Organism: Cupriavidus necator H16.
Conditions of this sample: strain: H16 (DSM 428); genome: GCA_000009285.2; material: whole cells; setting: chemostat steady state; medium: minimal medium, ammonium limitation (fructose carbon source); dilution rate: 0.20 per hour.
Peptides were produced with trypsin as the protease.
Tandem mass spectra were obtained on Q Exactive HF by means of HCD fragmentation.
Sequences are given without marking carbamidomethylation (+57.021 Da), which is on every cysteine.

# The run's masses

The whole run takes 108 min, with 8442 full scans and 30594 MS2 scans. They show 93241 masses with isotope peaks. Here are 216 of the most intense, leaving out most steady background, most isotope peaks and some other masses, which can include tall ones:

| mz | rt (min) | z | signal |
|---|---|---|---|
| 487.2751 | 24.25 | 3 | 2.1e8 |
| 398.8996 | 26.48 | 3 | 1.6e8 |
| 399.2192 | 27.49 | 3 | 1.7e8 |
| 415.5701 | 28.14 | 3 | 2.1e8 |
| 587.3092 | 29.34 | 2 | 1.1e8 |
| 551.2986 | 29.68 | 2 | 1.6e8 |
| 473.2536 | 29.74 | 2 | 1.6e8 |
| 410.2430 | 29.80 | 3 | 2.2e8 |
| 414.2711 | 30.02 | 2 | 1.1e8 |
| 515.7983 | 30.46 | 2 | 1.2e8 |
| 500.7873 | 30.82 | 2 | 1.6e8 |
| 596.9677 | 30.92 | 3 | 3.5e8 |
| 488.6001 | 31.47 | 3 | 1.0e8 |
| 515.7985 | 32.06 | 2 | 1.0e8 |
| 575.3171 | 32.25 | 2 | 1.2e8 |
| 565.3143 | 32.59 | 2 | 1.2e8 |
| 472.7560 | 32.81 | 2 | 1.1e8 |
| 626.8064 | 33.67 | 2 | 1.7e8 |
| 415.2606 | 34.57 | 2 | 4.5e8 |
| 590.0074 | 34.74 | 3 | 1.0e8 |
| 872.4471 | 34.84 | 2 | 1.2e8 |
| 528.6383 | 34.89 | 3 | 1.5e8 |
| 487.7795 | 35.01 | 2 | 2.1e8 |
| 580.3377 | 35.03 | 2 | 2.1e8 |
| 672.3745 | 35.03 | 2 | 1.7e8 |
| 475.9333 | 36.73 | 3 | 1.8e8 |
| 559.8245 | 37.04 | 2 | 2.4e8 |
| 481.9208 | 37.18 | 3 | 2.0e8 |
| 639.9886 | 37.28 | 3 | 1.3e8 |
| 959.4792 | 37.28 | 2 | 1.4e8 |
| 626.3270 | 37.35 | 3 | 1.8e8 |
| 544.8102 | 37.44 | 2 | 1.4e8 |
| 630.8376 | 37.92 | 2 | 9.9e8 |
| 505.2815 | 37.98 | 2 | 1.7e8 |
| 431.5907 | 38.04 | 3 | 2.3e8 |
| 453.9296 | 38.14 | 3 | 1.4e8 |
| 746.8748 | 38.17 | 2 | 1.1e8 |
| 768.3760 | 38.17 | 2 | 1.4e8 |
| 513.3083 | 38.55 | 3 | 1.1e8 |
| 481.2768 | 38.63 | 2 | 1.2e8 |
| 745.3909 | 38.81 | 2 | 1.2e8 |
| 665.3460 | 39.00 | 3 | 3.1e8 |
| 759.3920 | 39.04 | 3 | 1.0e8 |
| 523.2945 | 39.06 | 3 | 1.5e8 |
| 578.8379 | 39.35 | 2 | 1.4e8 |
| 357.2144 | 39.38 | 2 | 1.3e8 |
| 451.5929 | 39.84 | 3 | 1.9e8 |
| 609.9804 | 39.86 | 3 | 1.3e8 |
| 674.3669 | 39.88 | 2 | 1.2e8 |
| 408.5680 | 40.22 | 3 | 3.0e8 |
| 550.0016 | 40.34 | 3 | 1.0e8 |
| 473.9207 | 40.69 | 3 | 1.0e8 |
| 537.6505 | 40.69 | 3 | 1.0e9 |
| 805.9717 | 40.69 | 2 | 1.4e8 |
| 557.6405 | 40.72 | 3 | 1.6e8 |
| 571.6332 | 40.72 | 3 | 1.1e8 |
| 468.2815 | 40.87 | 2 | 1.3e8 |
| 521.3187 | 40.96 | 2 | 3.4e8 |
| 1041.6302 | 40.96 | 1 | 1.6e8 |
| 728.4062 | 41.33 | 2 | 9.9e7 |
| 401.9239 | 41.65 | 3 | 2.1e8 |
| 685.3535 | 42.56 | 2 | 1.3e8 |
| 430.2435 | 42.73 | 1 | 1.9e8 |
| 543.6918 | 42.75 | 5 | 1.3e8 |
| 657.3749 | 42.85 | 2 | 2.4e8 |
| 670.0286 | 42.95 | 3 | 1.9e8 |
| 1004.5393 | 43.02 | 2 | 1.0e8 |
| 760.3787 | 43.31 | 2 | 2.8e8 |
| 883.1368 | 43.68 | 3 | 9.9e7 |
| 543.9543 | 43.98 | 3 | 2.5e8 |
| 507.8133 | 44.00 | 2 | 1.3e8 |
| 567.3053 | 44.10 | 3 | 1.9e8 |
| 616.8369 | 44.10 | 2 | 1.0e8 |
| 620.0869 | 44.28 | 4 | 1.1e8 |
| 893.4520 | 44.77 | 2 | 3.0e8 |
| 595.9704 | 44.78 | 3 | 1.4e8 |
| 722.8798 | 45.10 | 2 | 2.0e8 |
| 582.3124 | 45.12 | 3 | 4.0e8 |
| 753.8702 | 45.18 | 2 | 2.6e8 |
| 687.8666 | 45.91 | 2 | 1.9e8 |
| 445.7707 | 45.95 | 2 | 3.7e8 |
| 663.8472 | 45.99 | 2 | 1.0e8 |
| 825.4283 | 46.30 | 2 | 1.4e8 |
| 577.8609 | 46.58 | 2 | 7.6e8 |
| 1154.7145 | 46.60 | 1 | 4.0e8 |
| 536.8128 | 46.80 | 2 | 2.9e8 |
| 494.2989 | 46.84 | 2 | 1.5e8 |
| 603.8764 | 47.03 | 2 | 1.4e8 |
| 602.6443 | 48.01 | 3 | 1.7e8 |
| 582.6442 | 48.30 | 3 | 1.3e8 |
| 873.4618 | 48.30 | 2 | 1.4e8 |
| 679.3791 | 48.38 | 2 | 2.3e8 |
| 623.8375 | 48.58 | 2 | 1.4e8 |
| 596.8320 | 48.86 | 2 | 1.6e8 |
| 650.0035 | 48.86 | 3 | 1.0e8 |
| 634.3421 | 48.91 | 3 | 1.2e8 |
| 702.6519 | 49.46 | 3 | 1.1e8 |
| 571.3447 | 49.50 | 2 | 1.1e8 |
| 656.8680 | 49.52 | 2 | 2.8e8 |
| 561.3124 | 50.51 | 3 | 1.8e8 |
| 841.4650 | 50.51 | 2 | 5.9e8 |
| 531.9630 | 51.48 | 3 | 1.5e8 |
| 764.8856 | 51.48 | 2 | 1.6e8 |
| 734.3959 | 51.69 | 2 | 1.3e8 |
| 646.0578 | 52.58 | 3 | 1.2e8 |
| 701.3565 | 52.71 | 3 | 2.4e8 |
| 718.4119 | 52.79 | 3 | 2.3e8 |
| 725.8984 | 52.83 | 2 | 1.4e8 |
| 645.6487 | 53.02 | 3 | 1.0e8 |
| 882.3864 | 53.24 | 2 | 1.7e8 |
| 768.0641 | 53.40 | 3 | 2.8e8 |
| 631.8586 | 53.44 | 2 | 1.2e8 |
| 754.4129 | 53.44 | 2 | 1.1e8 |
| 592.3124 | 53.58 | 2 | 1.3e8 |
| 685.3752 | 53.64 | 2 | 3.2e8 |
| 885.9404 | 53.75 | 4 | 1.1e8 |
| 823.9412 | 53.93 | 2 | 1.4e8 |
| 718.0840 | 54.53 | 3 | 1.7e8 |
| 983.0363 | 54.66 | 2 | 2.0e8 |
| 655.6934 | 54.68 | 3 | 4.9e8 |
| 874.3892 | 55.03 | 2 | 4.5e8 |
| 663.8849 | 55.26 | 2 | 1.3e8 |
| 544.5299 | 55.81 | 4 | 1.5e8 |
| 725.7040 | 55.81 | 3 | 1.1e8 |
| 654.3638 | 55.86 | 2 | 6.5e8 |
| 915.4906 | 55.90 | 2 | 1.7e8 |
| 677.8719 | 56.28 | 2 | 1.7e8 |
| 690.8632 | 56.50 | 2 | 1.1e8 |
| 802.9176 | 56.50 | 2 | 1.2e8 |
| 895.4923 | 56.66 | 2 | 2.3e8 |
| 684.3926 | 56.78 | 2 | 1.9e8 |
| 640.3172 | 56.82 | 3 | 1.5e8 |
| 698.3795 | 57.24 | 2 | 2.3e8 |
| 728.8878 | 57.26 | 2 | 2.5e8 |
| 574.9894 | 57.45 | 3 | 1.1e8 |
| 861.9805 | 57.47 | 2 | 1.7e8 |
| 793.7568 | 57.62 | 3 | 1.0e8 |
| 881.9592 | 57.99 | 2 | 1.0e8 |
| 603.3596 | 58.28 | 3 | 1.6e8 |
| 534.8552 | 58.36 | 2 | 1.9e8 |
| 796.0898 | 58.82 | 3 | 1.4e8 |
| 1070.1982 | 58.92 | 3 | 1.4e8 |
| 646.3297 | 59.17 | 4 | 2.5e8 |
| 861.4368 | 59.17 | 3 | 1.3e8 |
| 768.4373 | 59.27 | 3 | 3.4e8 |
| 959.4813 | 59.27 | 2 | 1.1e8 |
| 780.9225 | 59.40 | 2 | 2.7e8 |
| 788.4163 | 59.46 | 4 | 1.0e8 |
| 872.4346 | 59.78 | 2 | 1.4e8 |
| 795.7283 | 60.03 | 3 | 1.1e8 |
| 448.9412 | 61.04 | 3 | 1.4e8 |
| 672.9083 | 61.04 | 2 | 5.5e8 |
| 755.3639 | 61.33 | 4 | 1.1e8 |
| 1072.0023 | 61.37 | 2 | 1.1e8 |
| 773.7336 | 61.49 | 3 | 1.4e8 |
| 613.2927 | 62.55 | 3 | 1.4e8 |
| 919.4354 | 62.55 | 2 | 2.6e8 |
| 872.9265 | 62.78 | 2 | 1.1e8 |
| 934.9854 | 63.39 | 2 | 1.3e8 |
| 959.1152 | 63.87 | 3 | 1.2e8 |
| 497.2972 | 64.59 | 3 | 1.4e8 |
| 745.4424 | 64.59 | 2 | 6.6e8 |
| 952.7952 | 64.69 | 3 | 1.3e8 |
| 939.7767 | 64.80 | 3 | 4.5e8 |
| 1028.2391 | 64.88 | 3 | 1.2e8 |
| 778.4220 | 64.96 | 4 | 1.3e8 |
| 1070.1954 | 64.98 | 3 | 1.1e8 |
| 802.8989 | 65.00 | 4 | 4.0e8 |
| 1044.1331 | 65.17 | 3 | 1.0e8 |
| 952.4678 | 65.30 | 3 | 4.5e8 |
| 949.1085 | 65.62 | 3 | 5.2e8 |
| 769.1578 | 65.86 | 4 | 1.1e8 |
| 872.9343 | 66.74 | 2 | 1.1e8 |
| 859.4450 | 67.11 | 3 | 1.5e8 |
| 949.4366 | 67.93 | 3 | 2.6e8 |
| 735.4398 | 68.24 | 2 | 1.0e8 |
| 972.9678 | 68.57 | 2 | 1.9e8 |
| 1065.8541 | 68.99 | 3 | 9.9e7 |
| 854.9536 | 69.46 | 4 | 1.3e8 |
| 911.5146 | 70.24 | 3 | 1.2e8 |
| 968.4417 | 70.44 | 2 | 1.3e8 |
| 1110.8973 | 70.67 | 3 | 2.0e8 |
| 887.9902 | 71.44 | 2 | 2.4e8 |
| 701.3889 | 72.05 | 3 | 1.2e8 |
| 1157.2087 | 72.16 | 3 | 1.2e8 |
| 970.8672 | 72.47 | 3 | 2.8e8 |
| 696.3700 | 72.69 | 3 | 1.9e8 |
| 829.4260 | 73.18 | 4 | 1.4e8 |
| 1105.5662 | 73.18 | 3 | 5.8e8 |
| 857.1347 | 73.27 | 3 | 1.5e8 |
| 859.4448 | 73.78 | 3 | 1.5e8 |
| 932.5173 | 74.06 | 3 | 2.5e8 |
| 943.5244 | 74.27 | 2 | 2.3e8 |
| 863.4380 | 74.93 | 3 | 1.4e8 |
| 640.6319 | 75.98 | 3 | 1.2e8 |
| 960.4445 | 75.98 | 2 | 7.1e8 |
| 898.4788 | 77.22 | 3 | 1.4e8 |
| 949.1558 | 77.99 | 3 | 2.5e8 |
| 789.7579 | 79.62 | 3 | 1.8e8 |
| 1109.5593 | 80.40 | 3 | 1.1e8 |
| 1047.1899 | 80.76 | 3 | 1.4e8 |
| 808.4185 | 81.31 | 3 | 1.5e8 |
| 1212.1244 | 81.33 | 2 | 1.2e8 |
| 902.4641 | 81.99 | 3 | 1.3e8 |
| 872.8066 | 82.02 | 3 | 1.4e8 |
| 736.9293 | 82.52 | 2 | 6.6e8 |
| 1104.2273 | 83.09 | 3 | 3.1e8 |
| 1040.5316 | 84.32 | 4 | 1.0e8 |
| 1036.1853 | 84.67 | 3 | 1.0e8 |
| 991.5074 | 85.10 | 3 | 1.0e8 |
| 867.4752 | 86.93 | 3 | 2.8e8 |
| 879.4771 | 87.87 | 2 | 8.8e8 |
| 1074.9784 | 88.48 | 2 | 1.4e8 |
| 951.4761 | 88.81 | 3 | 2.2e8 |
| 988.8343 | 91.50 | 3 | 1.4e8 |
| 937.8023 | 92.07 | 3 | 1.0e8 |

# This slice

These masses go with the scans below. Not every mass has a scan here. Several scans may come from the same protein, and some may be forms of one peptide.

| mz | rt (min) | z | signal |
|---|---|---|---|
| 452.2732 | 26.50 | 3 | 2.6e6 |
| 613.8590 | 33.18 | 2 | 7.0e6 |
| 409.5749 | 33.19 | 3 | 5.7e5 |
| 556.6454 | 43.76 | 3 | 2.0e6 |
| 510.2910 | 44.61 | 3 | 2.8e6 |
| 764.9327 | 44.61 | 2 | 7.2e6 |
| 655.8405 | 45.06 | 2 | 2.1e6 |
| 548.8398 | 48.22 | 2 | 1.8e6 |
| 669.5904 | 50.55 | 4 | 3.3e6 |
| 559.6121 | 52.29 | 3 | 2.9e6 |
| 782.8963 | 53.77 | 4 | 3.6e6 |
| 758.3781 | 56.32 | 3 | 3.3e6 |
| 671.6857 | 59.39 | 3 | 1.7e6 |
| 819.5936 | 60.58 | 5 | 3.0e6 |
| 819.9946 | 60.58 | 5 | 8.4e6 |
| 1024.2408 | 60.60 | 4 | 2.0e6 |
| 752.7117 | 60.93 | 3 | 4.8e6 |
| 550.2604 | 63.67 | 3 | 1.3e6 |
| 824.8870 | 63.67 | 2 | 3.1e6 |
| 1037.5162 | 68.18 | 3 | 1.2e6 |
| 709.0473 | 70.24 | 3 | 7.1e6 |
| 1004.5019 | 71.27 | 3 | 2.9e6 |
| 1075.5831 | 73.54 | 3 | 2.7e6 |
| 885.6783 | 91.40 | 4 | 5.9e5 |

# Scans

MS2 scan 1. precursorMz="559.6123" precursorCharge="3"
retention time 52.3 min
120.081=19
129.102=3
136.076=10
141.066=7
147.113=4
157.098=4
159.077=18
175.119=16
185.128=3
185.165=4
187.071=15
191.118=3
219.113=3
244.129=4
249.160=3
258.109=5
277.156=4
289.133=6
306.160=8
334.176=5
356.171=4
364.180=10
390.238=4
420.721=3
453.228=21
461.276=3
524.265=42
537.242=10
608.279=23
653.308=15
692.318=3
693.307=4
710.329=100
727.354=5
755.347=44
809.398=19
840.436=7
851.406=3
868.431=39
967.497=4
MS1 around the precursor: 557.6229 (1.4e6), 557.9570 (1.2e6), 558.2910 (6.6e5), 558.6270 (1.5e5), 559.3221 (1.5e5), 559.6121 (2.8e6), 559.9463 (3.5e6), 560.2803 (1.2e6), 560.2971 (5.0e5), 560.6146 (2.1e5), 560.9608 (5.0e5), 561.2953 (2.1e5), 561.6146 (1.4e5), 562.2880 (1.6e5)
Annotated peaks: 175.119 y_1+ +R; 306.160 y_2+ +M; 453.228 y_3+ +F; 524.265 y_4+ +A; 653.308 y_5+ +E; 710.329 y_6+ +G; 809.398 y_7+ +V; 187.071 b_2+ +DA; 537.242 b_5+ +NVH; 608.279 b_6+ +A; 755.347 b_7+ +F; 868.431 b_8+ +L; 967.497 b_9+ +V; 289.133 y_2-NH3+; 692.318 y_6-H2O+; 693.307 y_6-NH3+; 851.406 b_8-NH3+; 159.077 a_2+; 727.354 a_7+; 840.436 a_8+; 129.102 int. VG-CO; 157.098 int. VG; 191.118 int. AF-CO; 219.113 int. AF; 258.109 int. GEA; 356.171 int. HAF; 120.081 imm(F)
ID: DANVHAFLVGEAFMR, probability 99%

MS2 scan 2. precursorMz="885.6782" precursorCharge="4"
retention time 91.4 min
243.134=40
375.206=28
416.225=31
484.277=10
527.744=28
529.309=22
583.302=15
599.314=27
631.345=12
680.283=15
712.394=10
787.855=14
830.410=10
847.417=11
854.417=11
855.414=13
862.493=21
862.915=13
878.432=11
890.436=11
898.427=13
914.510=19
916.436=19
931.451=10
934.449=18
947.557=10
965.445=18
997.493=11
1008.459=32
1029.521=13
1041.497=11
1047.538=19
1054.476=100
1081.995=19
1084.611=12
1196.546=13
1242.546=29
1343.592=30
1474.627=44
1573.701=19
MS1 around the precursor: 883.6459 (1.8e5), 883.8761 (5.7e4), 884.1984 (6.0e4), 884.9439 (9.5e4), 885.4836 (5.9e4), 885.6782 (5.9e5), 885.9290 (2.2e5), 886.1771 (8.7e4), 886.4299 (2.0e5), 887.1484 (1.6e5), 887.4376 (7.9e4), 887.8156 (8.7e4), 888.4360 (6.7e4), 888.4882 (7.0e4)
Annotated peaks: -
ID: unassigned

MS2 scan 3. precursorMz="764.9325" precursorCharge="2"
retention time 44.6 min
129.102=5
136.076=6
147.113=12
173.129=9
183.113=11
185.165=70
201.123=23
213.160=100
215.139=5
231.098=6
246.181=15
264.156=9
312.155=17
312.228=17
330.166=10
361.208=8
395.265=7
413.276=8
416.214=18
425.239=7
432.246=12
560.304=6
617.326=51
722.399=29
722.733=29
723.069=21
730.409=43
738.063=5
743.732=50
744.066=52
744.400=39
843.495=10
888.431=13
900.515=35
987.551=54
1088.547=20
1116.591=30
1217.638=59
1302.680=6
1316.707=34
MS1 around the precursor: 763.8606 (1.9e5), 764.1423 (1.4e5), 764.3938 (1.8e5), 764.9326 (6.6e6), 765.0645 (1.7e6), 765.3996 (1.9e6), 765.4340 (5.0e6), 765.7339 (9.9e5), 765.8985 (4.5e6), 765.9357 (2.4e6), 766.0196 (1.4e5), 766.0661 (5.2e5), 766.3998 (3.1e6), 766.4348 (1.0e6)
Annotated peaks: 147.113 y_1+ +K; 246.181 y_2+ +V; 361.208 y_3+ +D; 432.246 y_4+ +A; 560.304 y_5+ +Q; 617.326 y_6+ +G; 730.409 y_7+ +L; 843.495 y_8+ +I; 900.515 y_9+ +G; 987.551 y_10+ +S; 1116.591 y_11+ +E; 1217.638 y_12+ +T; 1316.707 y_13+ +V; 213.160 b_2+ +LV; 312.228 b_3+ +V; 413.276 b_4+ +T; 129.102 y_1-H2O+; 395.265 b_4-H2O+; 185.165 a_2+; 173.129 int. VT-CO; 183.113 int. VT-H2O; 201.123 int. VT; 231.098 int. TE
ID: LVVTESGILGQADVK, probability 99%
Likely also present: EVTITVTELEPDGK, charge 2, m/z 765.90; its peaks: 330.166 b_3+; 416.214 y_4+; 888.431 y_8+; 1088.547 y_10+; 1302.680 y_12+

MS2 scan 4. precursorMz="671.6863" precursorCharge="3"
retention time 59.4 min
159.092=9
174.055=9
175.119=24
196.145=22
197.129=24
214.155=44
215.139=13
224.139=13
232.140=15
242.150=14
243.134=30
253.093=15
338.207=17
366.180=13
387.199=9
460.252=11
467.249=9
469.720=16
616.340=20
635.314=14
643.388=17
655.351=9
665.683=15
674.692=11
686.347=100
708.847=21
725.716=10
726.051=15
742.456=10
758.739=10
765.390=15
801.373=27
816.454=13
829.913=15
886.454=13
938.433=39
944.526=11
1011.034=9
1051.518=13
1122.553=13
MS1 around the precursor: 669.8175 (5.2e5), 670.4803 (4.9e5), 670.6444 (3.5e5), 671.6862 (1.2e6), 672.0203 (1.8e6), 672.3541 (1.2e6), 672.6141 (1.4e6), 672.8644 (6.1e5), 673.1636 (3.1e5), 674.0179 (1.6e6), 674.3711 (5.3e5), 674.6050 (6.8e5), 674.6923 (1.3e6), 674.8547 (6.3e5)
Annotated peaks: 175.119 y_1+ +R; 387.199 y_3+ +PD; 686.347 y_6+ +PTT; 801.373 y_7+ +D; 938.433 y_8+ +H; 469.720 y_8++; 1051.518 y_9+ +I; 1122.553 y_10+ +A; 635.314 y_11++ +F; 708.847 y_12++ +F; 765.390 y_13++ +I; 829.913 y_14++ +E; 886.454 y_15++ +L; 242.150 b_2+ +QI; 224.139 b_2-H2O+; 338.207 b_3-NH3+; 467.249 b_4-NH3+; 944.526 b_8-H2O+; 655.351 b_11-H2O++; 214.155 a_2+; 665.683 precursor-H2O+++; 215.139 int. LE-CO; 243.134 int. LE; 253.093 int. HD; 366.180 int. FFA
ID: QILEIFFAIHDPTTPDR, probability 99%

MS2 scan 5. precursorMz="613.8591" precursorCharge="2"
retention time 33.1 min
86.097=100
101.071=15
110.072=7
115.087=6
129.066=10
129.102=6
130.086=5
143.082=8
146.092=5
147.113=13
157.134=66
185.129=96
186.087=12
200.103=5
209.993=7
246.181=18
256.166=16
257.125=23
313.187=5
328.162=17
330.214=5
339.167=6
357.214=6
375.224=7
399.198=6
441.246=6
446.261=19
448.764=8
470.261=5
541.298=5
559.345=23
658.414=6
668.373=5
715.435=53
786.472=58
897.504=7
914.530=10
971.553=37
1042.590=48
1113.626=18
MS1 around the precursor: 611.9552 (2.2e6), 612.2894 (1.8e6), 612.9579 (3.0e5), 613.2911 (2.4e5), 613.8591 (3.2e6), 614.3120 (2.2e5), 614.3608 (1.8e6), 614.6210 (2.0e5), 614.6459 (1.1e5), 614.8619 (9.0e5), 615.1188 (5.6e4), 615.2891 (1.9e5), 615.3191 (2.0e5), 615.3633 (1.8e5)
Annotated peaks: 147.113 y_1+ +K; 246.181 y_2+ +V; 375.224 y_3+ +E; 446.261 y_4+ +A; 559.345 y_5+ +I; 658.414 y_6+ +V; 715.435 y_7+ +G; 786.472 y_8+ +A; 914.530 y_9+ +Q; 971.553 y_10+ +G; 1042.590 y_11+ +A; 1113.626 y_12+ +A; 185.129 b_2+ +IA; 256.166 b_3+ +A; 313.187 b_4+ +G; 441.246 b_5+ +Q; 668.373 b_8+ +AGV; 129.102 y_1-H2O+; 130.086 y_1-NH3+; 357.214 y_3-H2O+; 897.504 y_9-NH3+; 448.764 y_9-H2O++; 157.134 a_2+; 115.087 int. AA-CO; 129.066 int. AG; 143.082 int. AA; 186.087 int. GQ; 200.103 int. QA; 257.125 int. AGQ; 328.162 int. AAGQ; 86.097 imm(L/I); 101.071 imm(Q)
ID: IAAGQAGVIAEVK, probability 99%

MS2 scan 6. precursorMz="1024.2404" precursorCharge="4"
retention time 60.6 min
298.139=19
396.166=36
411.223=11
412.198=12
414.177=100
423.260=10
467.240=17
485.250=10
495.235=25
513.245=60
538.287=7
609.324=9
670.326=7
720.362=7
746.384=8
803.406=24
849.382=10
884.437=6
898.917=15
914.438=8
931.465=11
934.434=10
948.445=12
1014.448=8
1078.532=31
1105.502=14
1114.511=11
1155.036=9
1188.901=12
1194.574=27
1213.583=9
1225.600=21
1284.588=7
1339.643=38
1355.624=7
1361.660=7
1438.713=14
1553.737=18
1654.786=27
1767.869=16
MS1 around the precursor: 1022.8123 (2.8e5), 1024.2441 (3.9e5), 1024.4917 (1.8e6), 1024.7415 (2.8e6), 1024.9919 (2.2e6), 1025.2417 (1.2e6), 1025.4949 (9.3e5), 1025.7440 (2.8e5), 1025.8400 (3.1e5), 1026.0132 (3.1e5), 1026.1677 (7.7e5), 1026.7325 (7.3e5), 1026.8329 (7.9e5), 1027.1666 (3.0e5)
Annotated peaks: 423.260 y_3+ +YLK; 538.287 y_4+ +D; 609.324 y_5+ +A; 746.384 y_6+ +H; 803.406 y_7+ +G; 931.465 y_8+ +Q; 1078.532 y_9+ +F; 1225.600 y_10+ +F; 1339.643 y_11+ +N; 670.326 y_11++; 1438.713 y_12+ +V; 1553.737 y_13+ +D; 1654.786 y_14+ +T; 1767.869 y_15+ +L; 884.437 y_15++; 1194.574 y_33+++; 414.177 b_3+ +EHF; 513.245 b_4+ +V; 898.917 b_17++; 934.434 b_18++ +A; 1014.448 b_19++ +C; 1114.511 b_21++ +LS; 914.438 y_8-NH3+; 396.166 b_3-H2O+; 495.235 b_4-H2O+; 1355.624 b_12-H2O+; 1105.502 b_21-H2O++; 1155.036 b_22-H2O++; 485.250 a_4+; 298.139 int. PEA; 411.223 int. PEAI
ID: EHFVPEAIAESYASHGAACLSVLTDVNFFQGHADYLK, probability 99%

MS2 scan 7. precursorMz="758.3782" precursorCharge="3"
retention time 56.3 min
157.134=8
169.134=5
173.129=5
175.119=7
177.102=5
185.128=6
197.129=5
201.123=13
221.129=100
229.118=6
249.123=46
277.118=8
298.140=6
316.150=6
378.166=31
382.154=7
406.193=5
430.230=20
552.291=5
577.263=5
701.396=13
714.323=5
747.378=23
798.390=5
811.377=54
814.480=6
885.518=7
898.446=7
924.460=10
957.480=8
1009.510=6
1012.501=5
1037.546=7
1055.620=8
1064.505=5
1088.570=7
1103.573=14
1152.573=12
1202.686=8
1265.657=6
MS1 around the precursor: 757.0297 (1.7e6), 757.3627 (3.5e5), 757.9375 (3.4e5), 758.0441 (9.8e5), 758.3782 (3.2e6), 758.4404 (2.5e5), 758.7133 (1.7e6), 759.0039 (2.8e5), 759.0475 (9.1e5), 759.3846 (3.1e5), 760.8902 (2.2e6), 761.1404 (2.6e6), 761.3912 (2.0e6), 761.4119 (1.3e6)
Annotated peaks: 430.230 y_4+; 577.263 y_5+ +M(ox); 714.323 y_6+ +H; 811.377 y_7+ +P; 406.193 y_7++; 924.460 y_8+ +L; 1037.546 y_9+ +L; 1152.573 y_10+ +D; 1265.657 y_11+ +L; 798.390 y_14++ +DNT; 898.446 y_16++ +SL; 1012.501 y_18++ +EV; 249.123 b_2+ +TF; 378.166 b_3+ +E; 316.150 y_3-NH3+; 747.378 y_7-CH4SO+; 1088.570 y_10-CH4SO+; 221.129 a_2+; 173.129 int. SL-CO; 201.123 int. SL; 229.118 int. EV; 277.118 int. FE; 382.154 int. PHM(ox)
ID: TFEVSLDNTLDLLPHM(ox)PADK with an M+1 precursor, probability 99%

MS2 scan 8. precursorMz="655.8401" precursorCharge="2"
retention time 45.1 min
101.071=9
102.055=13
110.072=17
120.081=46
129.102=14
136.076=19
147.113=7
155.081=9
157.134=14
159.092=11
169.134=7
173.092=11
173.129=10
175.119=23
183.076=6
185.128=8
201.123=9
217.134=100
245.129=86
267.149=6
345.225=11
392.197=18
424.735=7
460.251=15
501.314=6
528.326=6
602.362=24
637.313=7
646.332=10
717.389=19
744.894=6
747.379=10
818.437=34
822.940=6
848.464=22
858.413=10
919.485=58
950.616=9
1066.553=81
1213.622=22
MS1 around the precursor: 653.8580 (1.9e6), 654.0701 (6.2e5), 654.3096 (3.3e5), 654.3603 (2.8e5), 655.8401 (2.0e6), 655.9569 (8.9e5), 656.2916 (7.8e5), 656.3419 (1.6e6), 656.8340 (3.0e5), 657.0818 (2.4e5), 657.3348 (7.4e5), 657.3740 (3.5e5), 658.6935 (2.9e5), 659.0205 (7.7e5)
Annotated peaks: 175.119 y_1+ +R; 848.464 y_7+; 424.735 y_7++; 201.123 b_2+ +VT; 173.129 a_2+; 120.081 imm(F); 136.076 imm(Y)
ID: VTFDPSVINYR, probability 45%

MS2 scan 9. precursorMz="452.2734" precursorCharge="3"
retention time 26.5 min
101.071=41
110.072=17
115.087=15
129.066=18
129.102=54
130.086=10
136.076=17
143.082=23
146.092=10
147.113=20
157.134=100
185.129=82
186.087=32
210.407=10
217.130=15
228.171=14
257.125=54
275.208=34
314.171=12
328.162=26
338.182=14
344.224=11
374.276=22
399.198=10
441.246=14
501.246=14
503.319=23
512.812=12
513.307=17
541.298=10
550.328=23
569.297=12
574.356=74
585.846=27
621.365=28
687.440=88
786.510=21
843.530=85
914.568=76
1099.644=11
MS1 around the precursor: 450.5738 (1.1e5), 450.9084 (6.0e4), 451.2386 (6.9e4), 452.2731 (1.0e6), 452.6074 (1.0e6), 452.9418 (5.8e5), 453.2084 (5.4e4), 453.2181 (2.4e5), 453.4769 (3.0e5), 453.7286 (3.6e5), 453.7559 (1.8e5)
Compared with scan 5, this peptide measures about 128.09 Da heavier. The peaks in common include scan 5's b_2+, b_5+ and y_1+. Shifted by that mass: scan 5's y_2+ to 374.276 (y_3+ here), y_3+ to 503.319 (y_4+ here), y_4+ to 574.356 (y_5+ here), y_5+ to 687.440 (y_6+ here), y_6+ to 786.510 (y_7+ here).
Annotated peaks: 147.113 y_1+ +K; 275.208 y_2+ +K; 374.276 y_3+ +V; 503.319 y_4+ +E; 574.356 y_5+ +A; 687.440 y_6+ +I; 344.224 y_6++; 786.510 y_7+ +V; 843.530 y_8+ +G; 914.568 y_9+ +A; 1099.644 y_11+ +GQ; 550.328 y_11++; 585.846 y_12++ +A; 621.365 y_13++ +A; 185.129 b_2+ +IA; 441.246 b_5+ +AGQ; 129.102 y_1-H2O+; 130.086 y_1-NH3+; 512.812 y_10-H2O++; 513.307 y_10-NH3++; 157.134 a_2+; 228.171 a_3+; 115.087 int. AA-CO; 129.066 int. AG; 143.082 int. AA; 186.087 int. GQ; 257.125 int. AGQ; 314.171 int. IAE; 328.162 int. AAGQ; 101.071 imm(Q)
ID: IAAGQAGVIAEVKK, probability 99%

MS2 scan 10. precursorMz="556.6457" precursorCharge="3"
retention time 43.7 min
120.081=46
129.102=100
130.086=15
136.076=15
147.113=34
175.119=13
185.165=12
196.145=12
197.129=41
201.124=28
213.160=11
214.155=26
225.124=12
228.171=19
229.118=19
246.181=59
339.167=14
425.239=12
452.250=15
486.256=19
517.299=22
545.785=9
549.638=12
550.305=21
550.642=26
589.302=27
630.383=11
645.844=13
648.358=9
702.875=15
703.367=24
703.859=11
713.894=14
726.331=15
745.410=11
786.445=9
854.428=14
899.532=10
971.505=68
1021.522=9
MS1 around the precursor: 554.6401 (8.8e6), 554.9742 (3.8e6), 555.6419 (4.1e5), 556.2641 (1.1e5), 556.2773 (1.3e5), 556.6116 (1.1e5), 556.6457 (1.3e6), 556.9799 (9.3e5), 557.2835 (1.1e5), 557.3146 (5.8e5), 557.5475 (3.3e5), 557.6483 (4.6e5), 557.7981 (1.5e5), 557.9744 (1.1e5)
Annotated peaks: 147.113 y_1+ +K; 246.181 y_2+ +V; 517.299 y_5+ +GVD; 630.383 y_6+ +L; 745.410 y_7+ +D; 971.505 y_9+ +PE; 486.256 y_9++; 550.305 y_10++ +K; 713.894 y_13++ +DIV; 129.102 y_1-H2O+; 130.086 y_1-NH3+; 228.171 y_2-H2O+; 225.124 b_2-NH3+; 339.167 b_3-H2O+; 452.250 b_4-H2O+; 1021.522 b_9-NH3+; 702.875 b_13-H2O++; 703.367 b_13-NH3++; 214.155 a_2+; 550.642 precursor-H2O+++; 185.165 int. IV-CO; 201.124 int. LD-CO; 213.160 int. IV; 229.118 int. LD
ID: QLDIVKPEDLGVDVK, probability 90%

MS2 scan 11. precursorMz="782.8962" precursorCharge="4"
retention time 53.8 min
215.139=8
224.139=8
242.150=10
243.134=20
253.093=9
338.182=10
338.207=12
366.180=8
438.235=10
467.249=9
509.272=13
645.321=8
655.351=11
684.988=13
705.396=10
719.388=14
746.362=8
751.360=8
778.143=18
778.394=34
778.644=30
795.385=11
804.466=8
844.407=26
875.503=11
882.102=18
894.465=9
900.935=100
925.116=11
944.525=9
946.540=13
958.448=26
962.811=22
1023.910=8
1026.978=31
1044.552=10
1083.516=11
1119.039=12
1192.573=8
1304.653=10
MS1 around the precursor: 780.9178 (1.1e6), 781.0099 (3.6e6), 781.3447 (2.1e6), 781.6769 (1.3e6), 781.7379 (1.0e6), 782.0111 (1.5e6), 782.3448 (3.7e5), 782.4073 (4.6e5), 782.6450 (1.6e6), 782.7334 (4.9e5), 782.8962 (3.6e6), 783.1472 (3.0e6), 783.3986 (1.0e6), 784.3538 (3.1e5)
Annotated peaks: 338.182 y_2+ +YR; 719.388 y_6+; 645.321 y_11++; 751.360 y_13++ +PD; 900.935 y_16++ +PTT; 958.448 y_17++ +D; 1026.978 y_18++ +H; 684.988 y_18+++; 1083.516 y_19++ +I; 1119.039 y_20++ +A; 746.362 y_20+++; 1192.573 y_21++ +F; 795.385 y_21+++; 844.407 y_22+++ +F; 882.102 y_23+++ +I; 925.116 y_24+++ +E; 962.811 y_25+++ +L; 242.150 b_2+ +QI; 224.139 b_2-H2O+; 338.207 b_3-NH3+; 467.249 b_4-NH3+; 944.525 b_8-H2O+; 655.351 b_11-H2O++; 778.143 precursor-H2O++++; 778.394 precursor-NH3++++; 215.139 int. LE-CO; 243.134 int. LE; 253.093 int. HD; 366.180 int. FFA; 778.644 precursor-NH3++++ 13C
ID: QILEIFFAIHDPTTPDRQGNDVGPQYR with an M+1 precursor, probability 99%

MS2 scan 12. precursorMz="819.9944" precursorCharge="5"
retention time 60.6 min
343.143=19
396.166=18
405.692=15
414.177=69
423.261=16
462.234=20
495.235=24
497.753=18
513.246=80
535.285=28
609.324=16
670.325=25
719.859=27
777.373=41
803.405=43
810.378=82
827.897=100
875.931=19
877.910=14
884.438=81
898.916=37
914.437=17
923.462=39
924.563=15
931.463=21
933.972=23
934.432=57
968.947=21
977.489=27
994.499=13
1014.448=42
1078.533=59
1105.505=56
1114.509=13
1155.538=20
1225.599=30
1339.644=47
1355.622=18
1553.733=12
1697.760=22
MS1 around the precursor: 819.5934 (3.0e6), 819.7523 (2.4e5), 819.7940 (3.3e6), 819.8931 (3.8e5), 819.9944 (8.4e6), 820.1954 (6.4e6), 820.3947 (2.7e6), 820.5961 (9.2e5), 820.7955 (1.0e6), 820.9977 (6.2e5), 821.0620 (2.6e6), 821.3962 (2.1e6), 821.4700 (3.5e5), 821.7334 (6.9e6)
Annotated peaks: 423.261 y_3+ +YLK; 609.324 y_5+ +AD; 803.405 y_7+ +GH; 931.463 y_8+ +Q; 1078.533 y_9+ +F; 1225.599 y_10+ +F; 1339.644 y_11+ +N; 670.325 y_11++; 719.859 y_12++ +V; 1553.733 y_13+ +D; 777.373 y_13++; 827.897 y_14++ +T; 884.438 y_15++ +L; 933.972 y_16++ +V; 977.489 y_17++ +S; 414.177 b_3+ +EHF; 513.246 b_4+ +V; 810.378 b_7+ +PEA; 405.692 b_7++; 923.462 b_8+ +I; 462.234 b_8++; 994.499 b_9+ +A; 497.753 b_9++; 898.916 b_17++; 934.432 b_18++ +A; 1014.448 b_19++ +C; 1114.509 b_21++ +LS; 914.437 y_8-NH3+; 875.931 y_15-NH3++; 396.166 b_3-H2O+; 495.235 b_4-H2O+; 1355.622 b_12-H2O+; 1105.505 b_21-H2O++
ID: EHFVPEAIAESYASHGAACLSVLTDVNFFQGHADYLK with an M+2 precursor, probability 99%

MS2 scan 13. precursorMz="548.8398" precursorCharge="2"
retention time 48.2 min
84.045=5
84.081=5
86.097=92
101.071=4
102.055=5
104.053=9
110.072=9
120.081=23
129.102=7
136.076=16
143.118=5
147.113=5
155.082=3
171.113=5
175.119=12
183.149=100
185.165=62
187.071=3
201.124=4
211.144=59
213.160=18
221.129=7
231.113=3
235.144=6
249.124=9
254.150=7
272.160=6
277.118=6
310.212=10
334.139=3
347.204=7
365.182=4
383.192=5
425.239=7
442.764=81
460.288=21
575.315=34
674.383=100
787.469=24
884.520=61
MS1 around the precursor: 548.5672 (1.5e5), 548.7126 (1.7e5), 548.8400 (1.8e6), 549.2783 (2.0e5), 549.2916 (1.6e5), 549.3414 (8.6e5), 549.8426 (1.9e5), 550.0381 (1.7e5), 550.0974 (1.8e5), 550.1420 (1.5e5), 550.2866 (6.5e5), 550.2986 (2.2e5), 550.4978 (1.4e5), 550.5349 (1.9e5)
Annotated peaks: 175.119 y_1+ +R; 347.204 y_3+ +TA; 460.288 y_4+ +I; 575.315 y_5+ +D; 674.383 y_6+ +V; 787.469 y_7+ +I; 884.520 y_8+ +P; 442.764 y_8++; 213.160 b_2+ +VI; 310.212 b_3+ +P; 185.165 a_2+; 183.149 int. IP-CO; 211.144 int. IP; 425.239 int. PIVD; 86.097 imm(L/I)
ID: VIPIVDITAR, probability 99%

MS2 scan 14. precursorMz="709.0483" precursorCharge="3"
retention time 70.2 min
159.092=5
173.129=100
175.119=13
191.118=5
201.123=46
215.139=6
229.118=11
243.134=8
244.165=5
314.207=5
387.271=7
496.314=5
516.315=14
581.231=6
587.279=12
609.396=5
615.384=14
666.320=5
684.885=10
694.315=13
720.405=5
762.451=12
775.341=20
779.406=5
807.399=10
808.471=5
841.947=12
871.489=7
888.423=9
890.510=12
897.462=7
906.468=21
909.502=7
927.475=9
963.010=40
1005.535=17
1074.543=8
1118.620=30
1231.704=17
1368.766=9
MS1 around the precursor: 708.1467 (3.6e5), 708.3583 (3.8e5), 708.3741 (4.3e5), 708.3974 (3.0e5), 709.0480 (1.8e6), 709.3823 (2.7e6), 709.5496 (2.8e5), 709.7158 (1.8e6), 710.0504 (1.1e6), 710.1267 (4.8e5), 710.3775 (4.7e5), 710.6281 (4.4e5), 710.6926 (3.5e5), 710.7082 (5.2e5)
Annotated peaks: 175.119 y_1+ +R; 387.271 y_3+ +LV; 516.315 y_4+ +E; 615.384 y_5+ +V; 762.451 y_6+ +F; 890.510 y_7+ +Q; 1005.535 y_8+ +D; 1118.620 y_9+ +L; 1231.704 y_10+ +I; 1368.766 y_11+ +H; 684.885 y_11++; 720.405 y_12++ +A; 841.947 y_14++ +DQ; 906.468 y_15++ +E; 963.010 y_16++ +L; 201.123 b_2+ +SL; 314.207 b_3+ +L; 897.462 y_15-H2O++; 173.129 a_2+; 215.139 int. LE-CO; 229.118 int. LD; 243.134 int. LE
ID: SLLEDQAHILDQFVELVR, probability 99%

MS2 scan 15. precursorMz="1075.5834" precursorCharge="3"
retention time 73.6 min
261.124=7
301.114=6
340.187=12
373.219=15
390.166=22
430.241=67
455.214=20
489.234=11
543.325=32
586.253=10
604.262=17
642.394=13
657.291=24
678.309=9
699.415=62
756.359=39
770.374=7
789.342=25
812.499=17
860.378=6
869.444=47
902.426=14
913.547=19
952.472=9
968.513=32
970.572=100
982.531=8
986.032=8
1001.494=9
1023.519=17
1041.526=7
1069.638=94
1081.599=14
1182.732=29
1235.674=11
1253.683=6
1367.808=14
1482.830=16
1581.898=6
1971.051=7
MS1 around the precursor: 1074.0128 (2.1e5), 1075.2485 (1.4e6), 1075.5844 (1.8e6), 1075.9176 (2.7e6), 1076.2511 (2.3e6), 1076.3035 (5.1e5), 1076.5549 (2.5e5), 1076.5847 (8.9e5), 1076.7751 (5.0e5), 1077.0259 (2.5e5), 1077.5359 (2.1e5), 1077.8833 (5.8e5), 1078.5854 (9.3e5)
Annotated peaks: 373.219 y_3+ +PTR; 430.241 y_4+ +G; 543.325 y_5+ +I; 642.394 y_6+ +V; 699.415 y_7+ +G; 812.499 y_8+ +L; 913.547 y_9+ +T; 970.572 y_10+ +G; 1069.638 y_11+ +V; 1182.732 y_12+ +I; 1367.808 y_14+ +GQ; 1482.830 y_15+ +D; 1581.898 y_16+ +V; 1971.051 y_19+ +PYE; 986.032 y_19++; 869.444 b_8+; 968.513 b_9+ +V; 1081.599 b_10+ +I; 1253.683 b_12+ +TA; 1235.674 b_12-H2O+; 261.124 int. PY; 301.114 int. DGQ; 340.187 int. PIE; 390.166 int. PYE; 455.214 int. PIED; 489.234 int. PYEV; 586.253 int. PIEDM; 604.262 int. PYEVD; 657.291 int. PIEDMA
ID: LVPIEDMAVITAPYEVDGQIVGTLGVIGPTR with an M+1 precursor, probability 99%

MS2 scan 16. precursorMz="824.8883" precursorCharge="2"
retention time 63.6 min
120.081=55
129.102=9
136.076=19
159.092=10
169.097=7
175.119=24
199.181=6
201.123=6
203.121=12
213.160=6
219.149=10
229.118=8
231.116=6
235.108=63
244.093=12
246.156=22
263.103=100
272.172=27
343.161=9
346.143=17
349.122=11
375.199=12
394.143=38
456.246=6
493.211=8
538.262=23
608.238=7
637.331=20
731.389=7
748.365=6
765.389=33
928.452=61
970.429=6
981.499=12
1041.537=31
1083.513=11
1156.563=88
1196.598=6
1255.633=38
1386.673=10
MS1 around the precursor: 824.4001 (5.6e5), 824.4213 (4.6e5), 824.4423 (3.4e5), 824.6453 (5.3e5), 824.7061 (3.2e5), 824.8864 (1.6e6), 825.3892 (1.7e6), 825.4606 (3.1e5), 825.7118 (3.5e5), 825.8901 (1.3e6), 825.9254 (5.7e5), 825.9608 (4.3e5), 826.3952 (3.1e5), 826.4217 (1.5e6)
Annotated peaks: 175.119 y_1+ +R; 246.156 y_2+ +A; 375.199 y_3+ +E; 538.262 y_4+ +Y; 637.331 y_5+ +V; 765.389 y_6+ +Q; 928.452 y_7+ +Y; 1041.537 y_8+ +L; 1156.563 y_9+ +D; 1255.633 y_10+ +V; 1386.673 y_11+ +M; 263.103 b_2+ +DF; 394.143 b_3+ +M; 493.211 b_4+ +V; 608.238 b_5+ +D; 748.365 y_6-NH3+; 235.108 a_2+; 201.123 int. DL-CO; 203.121 int. MV-CO; 229.118 int. DL; 231.116 int. MV; 346.143 int. MVD; 120.081 imm(F); 136.076 imm(Y)
ID: DFMVDLYQVYEAR, probability 99%

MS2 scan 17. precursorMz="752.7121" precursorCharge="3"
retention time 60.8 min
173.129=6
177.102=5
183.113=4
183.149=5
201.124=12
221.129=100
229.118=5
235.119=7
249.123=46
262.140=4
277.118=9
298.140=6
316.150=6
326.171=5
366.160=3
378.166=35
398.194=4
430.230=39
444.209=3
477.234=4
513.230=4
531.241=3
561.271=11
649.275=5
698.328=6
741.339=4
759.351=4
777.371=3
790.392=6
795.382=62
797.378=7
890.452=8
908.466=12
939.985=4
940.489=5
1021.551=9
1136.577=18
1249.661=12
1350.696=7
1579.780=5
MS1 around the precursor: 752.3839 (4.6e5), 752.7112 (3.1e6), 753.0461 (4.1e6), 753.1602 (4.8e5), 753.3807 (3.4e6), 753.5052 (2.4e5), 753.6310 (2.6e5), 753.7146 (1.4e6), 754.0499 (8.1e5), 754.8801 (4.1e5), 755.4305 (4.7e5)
Annotated peaks: 262.140 y_2+ +DK; 430.230 y_4+ +PA; 561.271 y_5+ +M; 698.328 y_6+ +H; 795.382 y_7+ +P; 398.194 y_7++; 908.466 y_8+ +L; 1021.551 y_9+ +L; 1136.577 y_10+ +D; 1249.661 y_11+ +L; 1579.780 y_14+ +DNT; 790.392 y_14++; 890.452 y_16++ +SL; 939.985 y_17++ +V; 249.123 b_2+ +TF; 378.166 b_3+ +E; 477.234 b_4+ +V; 316.150 y_3-NH3+; 777.371 y_7-H2O+; 221.129 a_2+; 173.129 int. SL-CO; 183.113 int. SL-H2O; 201.124 int. SL; 229.118 int. EV; 235.119 int. PH; 277.118 int. FE; 366.160 int. PHM; 444.209 int. LDNT; 649.275 int. PHMPAD; 940.489 y_17++ 13C
ID: TFEVSLDNTLDLLPHMPADK, probability 99%

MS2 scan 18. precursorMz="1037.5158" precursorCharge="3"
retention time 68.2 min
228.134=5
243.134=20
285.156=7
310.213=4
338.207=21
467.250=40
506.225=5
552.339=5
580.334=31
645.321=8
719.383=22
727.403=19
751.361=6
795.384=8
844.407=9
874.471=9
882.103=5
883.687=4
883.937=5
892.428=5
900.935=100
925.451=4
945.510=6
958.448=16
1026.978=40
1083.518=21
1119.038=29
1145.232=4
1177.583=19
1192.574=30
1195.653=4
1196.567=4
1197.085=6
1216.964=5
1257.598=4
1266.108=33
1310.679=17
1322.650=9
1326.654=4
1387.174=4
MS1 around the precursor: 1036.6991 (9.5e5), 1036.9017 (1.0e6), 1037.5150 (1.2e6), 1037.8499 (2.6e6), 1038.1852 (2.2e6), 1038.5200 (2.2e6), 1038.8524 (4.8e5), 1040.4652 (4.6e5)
Annotated peaks: 719.383 y_6+; 645.321 y_11++; 751.361 y_13++ +PD; 900.935 y_16++ +PTT; 958.448 y_17++ +D; 1026.978 y_18++ +H; 1083.518 y_19++ +I; 1119.038 y_20++ +A; 1192.574 y_21++ +F; 1266.108 y_22++ +F; 1322.650 y_23++ +I; 338.207 b_3+ +(pyro)-QIL; 467.250 b_4+ +E; 580.334 b_5+ +I; 727.403 b_6+ +F; 874.471 b_7+ +F; 945.510 b_8+ +A; 1195.653 b_10+ +IH; 1310.679 b_11+ +D; 1387.174 b_25++; 892.428 y_16-NH3++; 1257.598 y_22-NH3++; 310.213 a_3+; 552.339 a_5+; 243.134 int. LE
ID: (pyro)-QILEIFFAIHDPTTPDRQGNDVGPQYR, probability 99%

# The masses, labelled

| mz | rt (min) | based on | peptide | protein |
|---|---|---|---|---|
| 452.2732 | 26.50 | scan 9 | IAAGQAGVIAEVKK | trpC |
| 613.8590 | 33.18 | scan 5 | IAAGQAGVIAEVK | trpC |
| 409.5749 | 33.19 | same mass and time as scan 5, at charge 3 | IAAGQAGVIAEVK | trpC |
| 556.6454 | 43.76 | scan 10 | QLDIVKPEDLGVDVK | fixA |
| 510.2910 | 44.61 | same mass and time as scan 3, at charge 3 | LVVTESGILGQADVK | trpC |
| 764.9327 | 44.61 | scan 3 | LVVTESGILGQADVK | trpC |
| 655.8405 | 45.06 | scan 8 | VTFDPSVINYR (only a guess) | msrA, if the peptide is right |
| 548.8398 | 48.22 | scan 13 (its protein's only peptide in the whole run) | VIPIVDITAR | hrcA (rests on one peptide) |
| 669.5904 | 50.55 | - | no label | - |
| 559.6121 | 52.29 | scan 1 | DANVHAFLVGEAFMR | trpC |
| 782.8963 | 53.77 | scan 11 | QILEIFFAIHDPTTPDRQGNDVGPQYR with an M+1 precursor | msrA |
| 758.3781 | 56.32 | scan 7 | TFEVSLDNTLDLLPHM(ox)PADK with an M+1 precursor | trpC |
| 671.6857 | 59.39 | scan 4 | QILEIFFAIHDPTTPDR | msrA |
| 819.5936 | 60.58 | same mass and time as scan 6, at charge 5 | EHFVPEAIAESYASHGAACLSVLTDVNFFQGHADYLK | trpC |
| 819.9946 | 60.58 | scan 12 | EHFVPEAIAESYASHGAACLSVLTDVNFFQGHADYLK with an M+2 precursor | trpC |
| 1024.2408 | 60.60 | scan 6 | EHFVPEAIAESYASHGAACLSVLTDVNFFQGHADYLK | trpC |
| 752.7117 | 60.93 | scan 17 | TFEVSLDNTLDLLPHMPADK | trpC |
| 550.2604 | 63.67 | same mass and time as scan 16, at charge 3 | DFMVDLYQVYEAR | trpC |
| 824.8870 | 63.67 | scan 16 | DFMVDLYQVYEAR | trpC |
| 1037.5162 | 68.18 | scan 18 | (pyro)-QILEIFFAIHDPTTPDRQGNDVGPQYR | msrA |
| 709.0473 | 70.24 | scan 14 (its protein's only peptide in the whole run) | SLLEDQAHILDQFVELVR | sbcD (rests on one peptide) |
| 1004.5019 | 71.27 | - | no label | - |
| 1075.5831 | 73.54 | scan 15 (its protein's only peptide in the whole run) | LVPIEDMAVITAPYEVDGQIVGTLGVIGPTR with an M+1 precursor | hrcA (rests on one peptide) |
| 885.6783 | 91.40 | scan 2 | no label | - |

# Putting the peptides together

- Scans 1, 3, 5, 6, 7, 9, 12, 16 and 17: 7 peptides of Indole-3-glycerol phosphate synthase (trpC, Q0K6I0). These scans cover residues 54-67, 77-113, 127-139, 202-236 and 240-254 of its 267 residues.
- Scans 4, 11 and 18: 2 peptides of Peptide methionine sulfoxide reductase MsrA (msrA, Q0K7Y7). These scans cover residues 72-98 of its 180 residues. Scan 8 may belong here too.
- Scans 13 and 15: 2 peptides of Heat-inducible transcription repressor HrcA (hrcA, Q0KCJ7). These scans cover residues 290-320 and 326-335 of its 344 residues.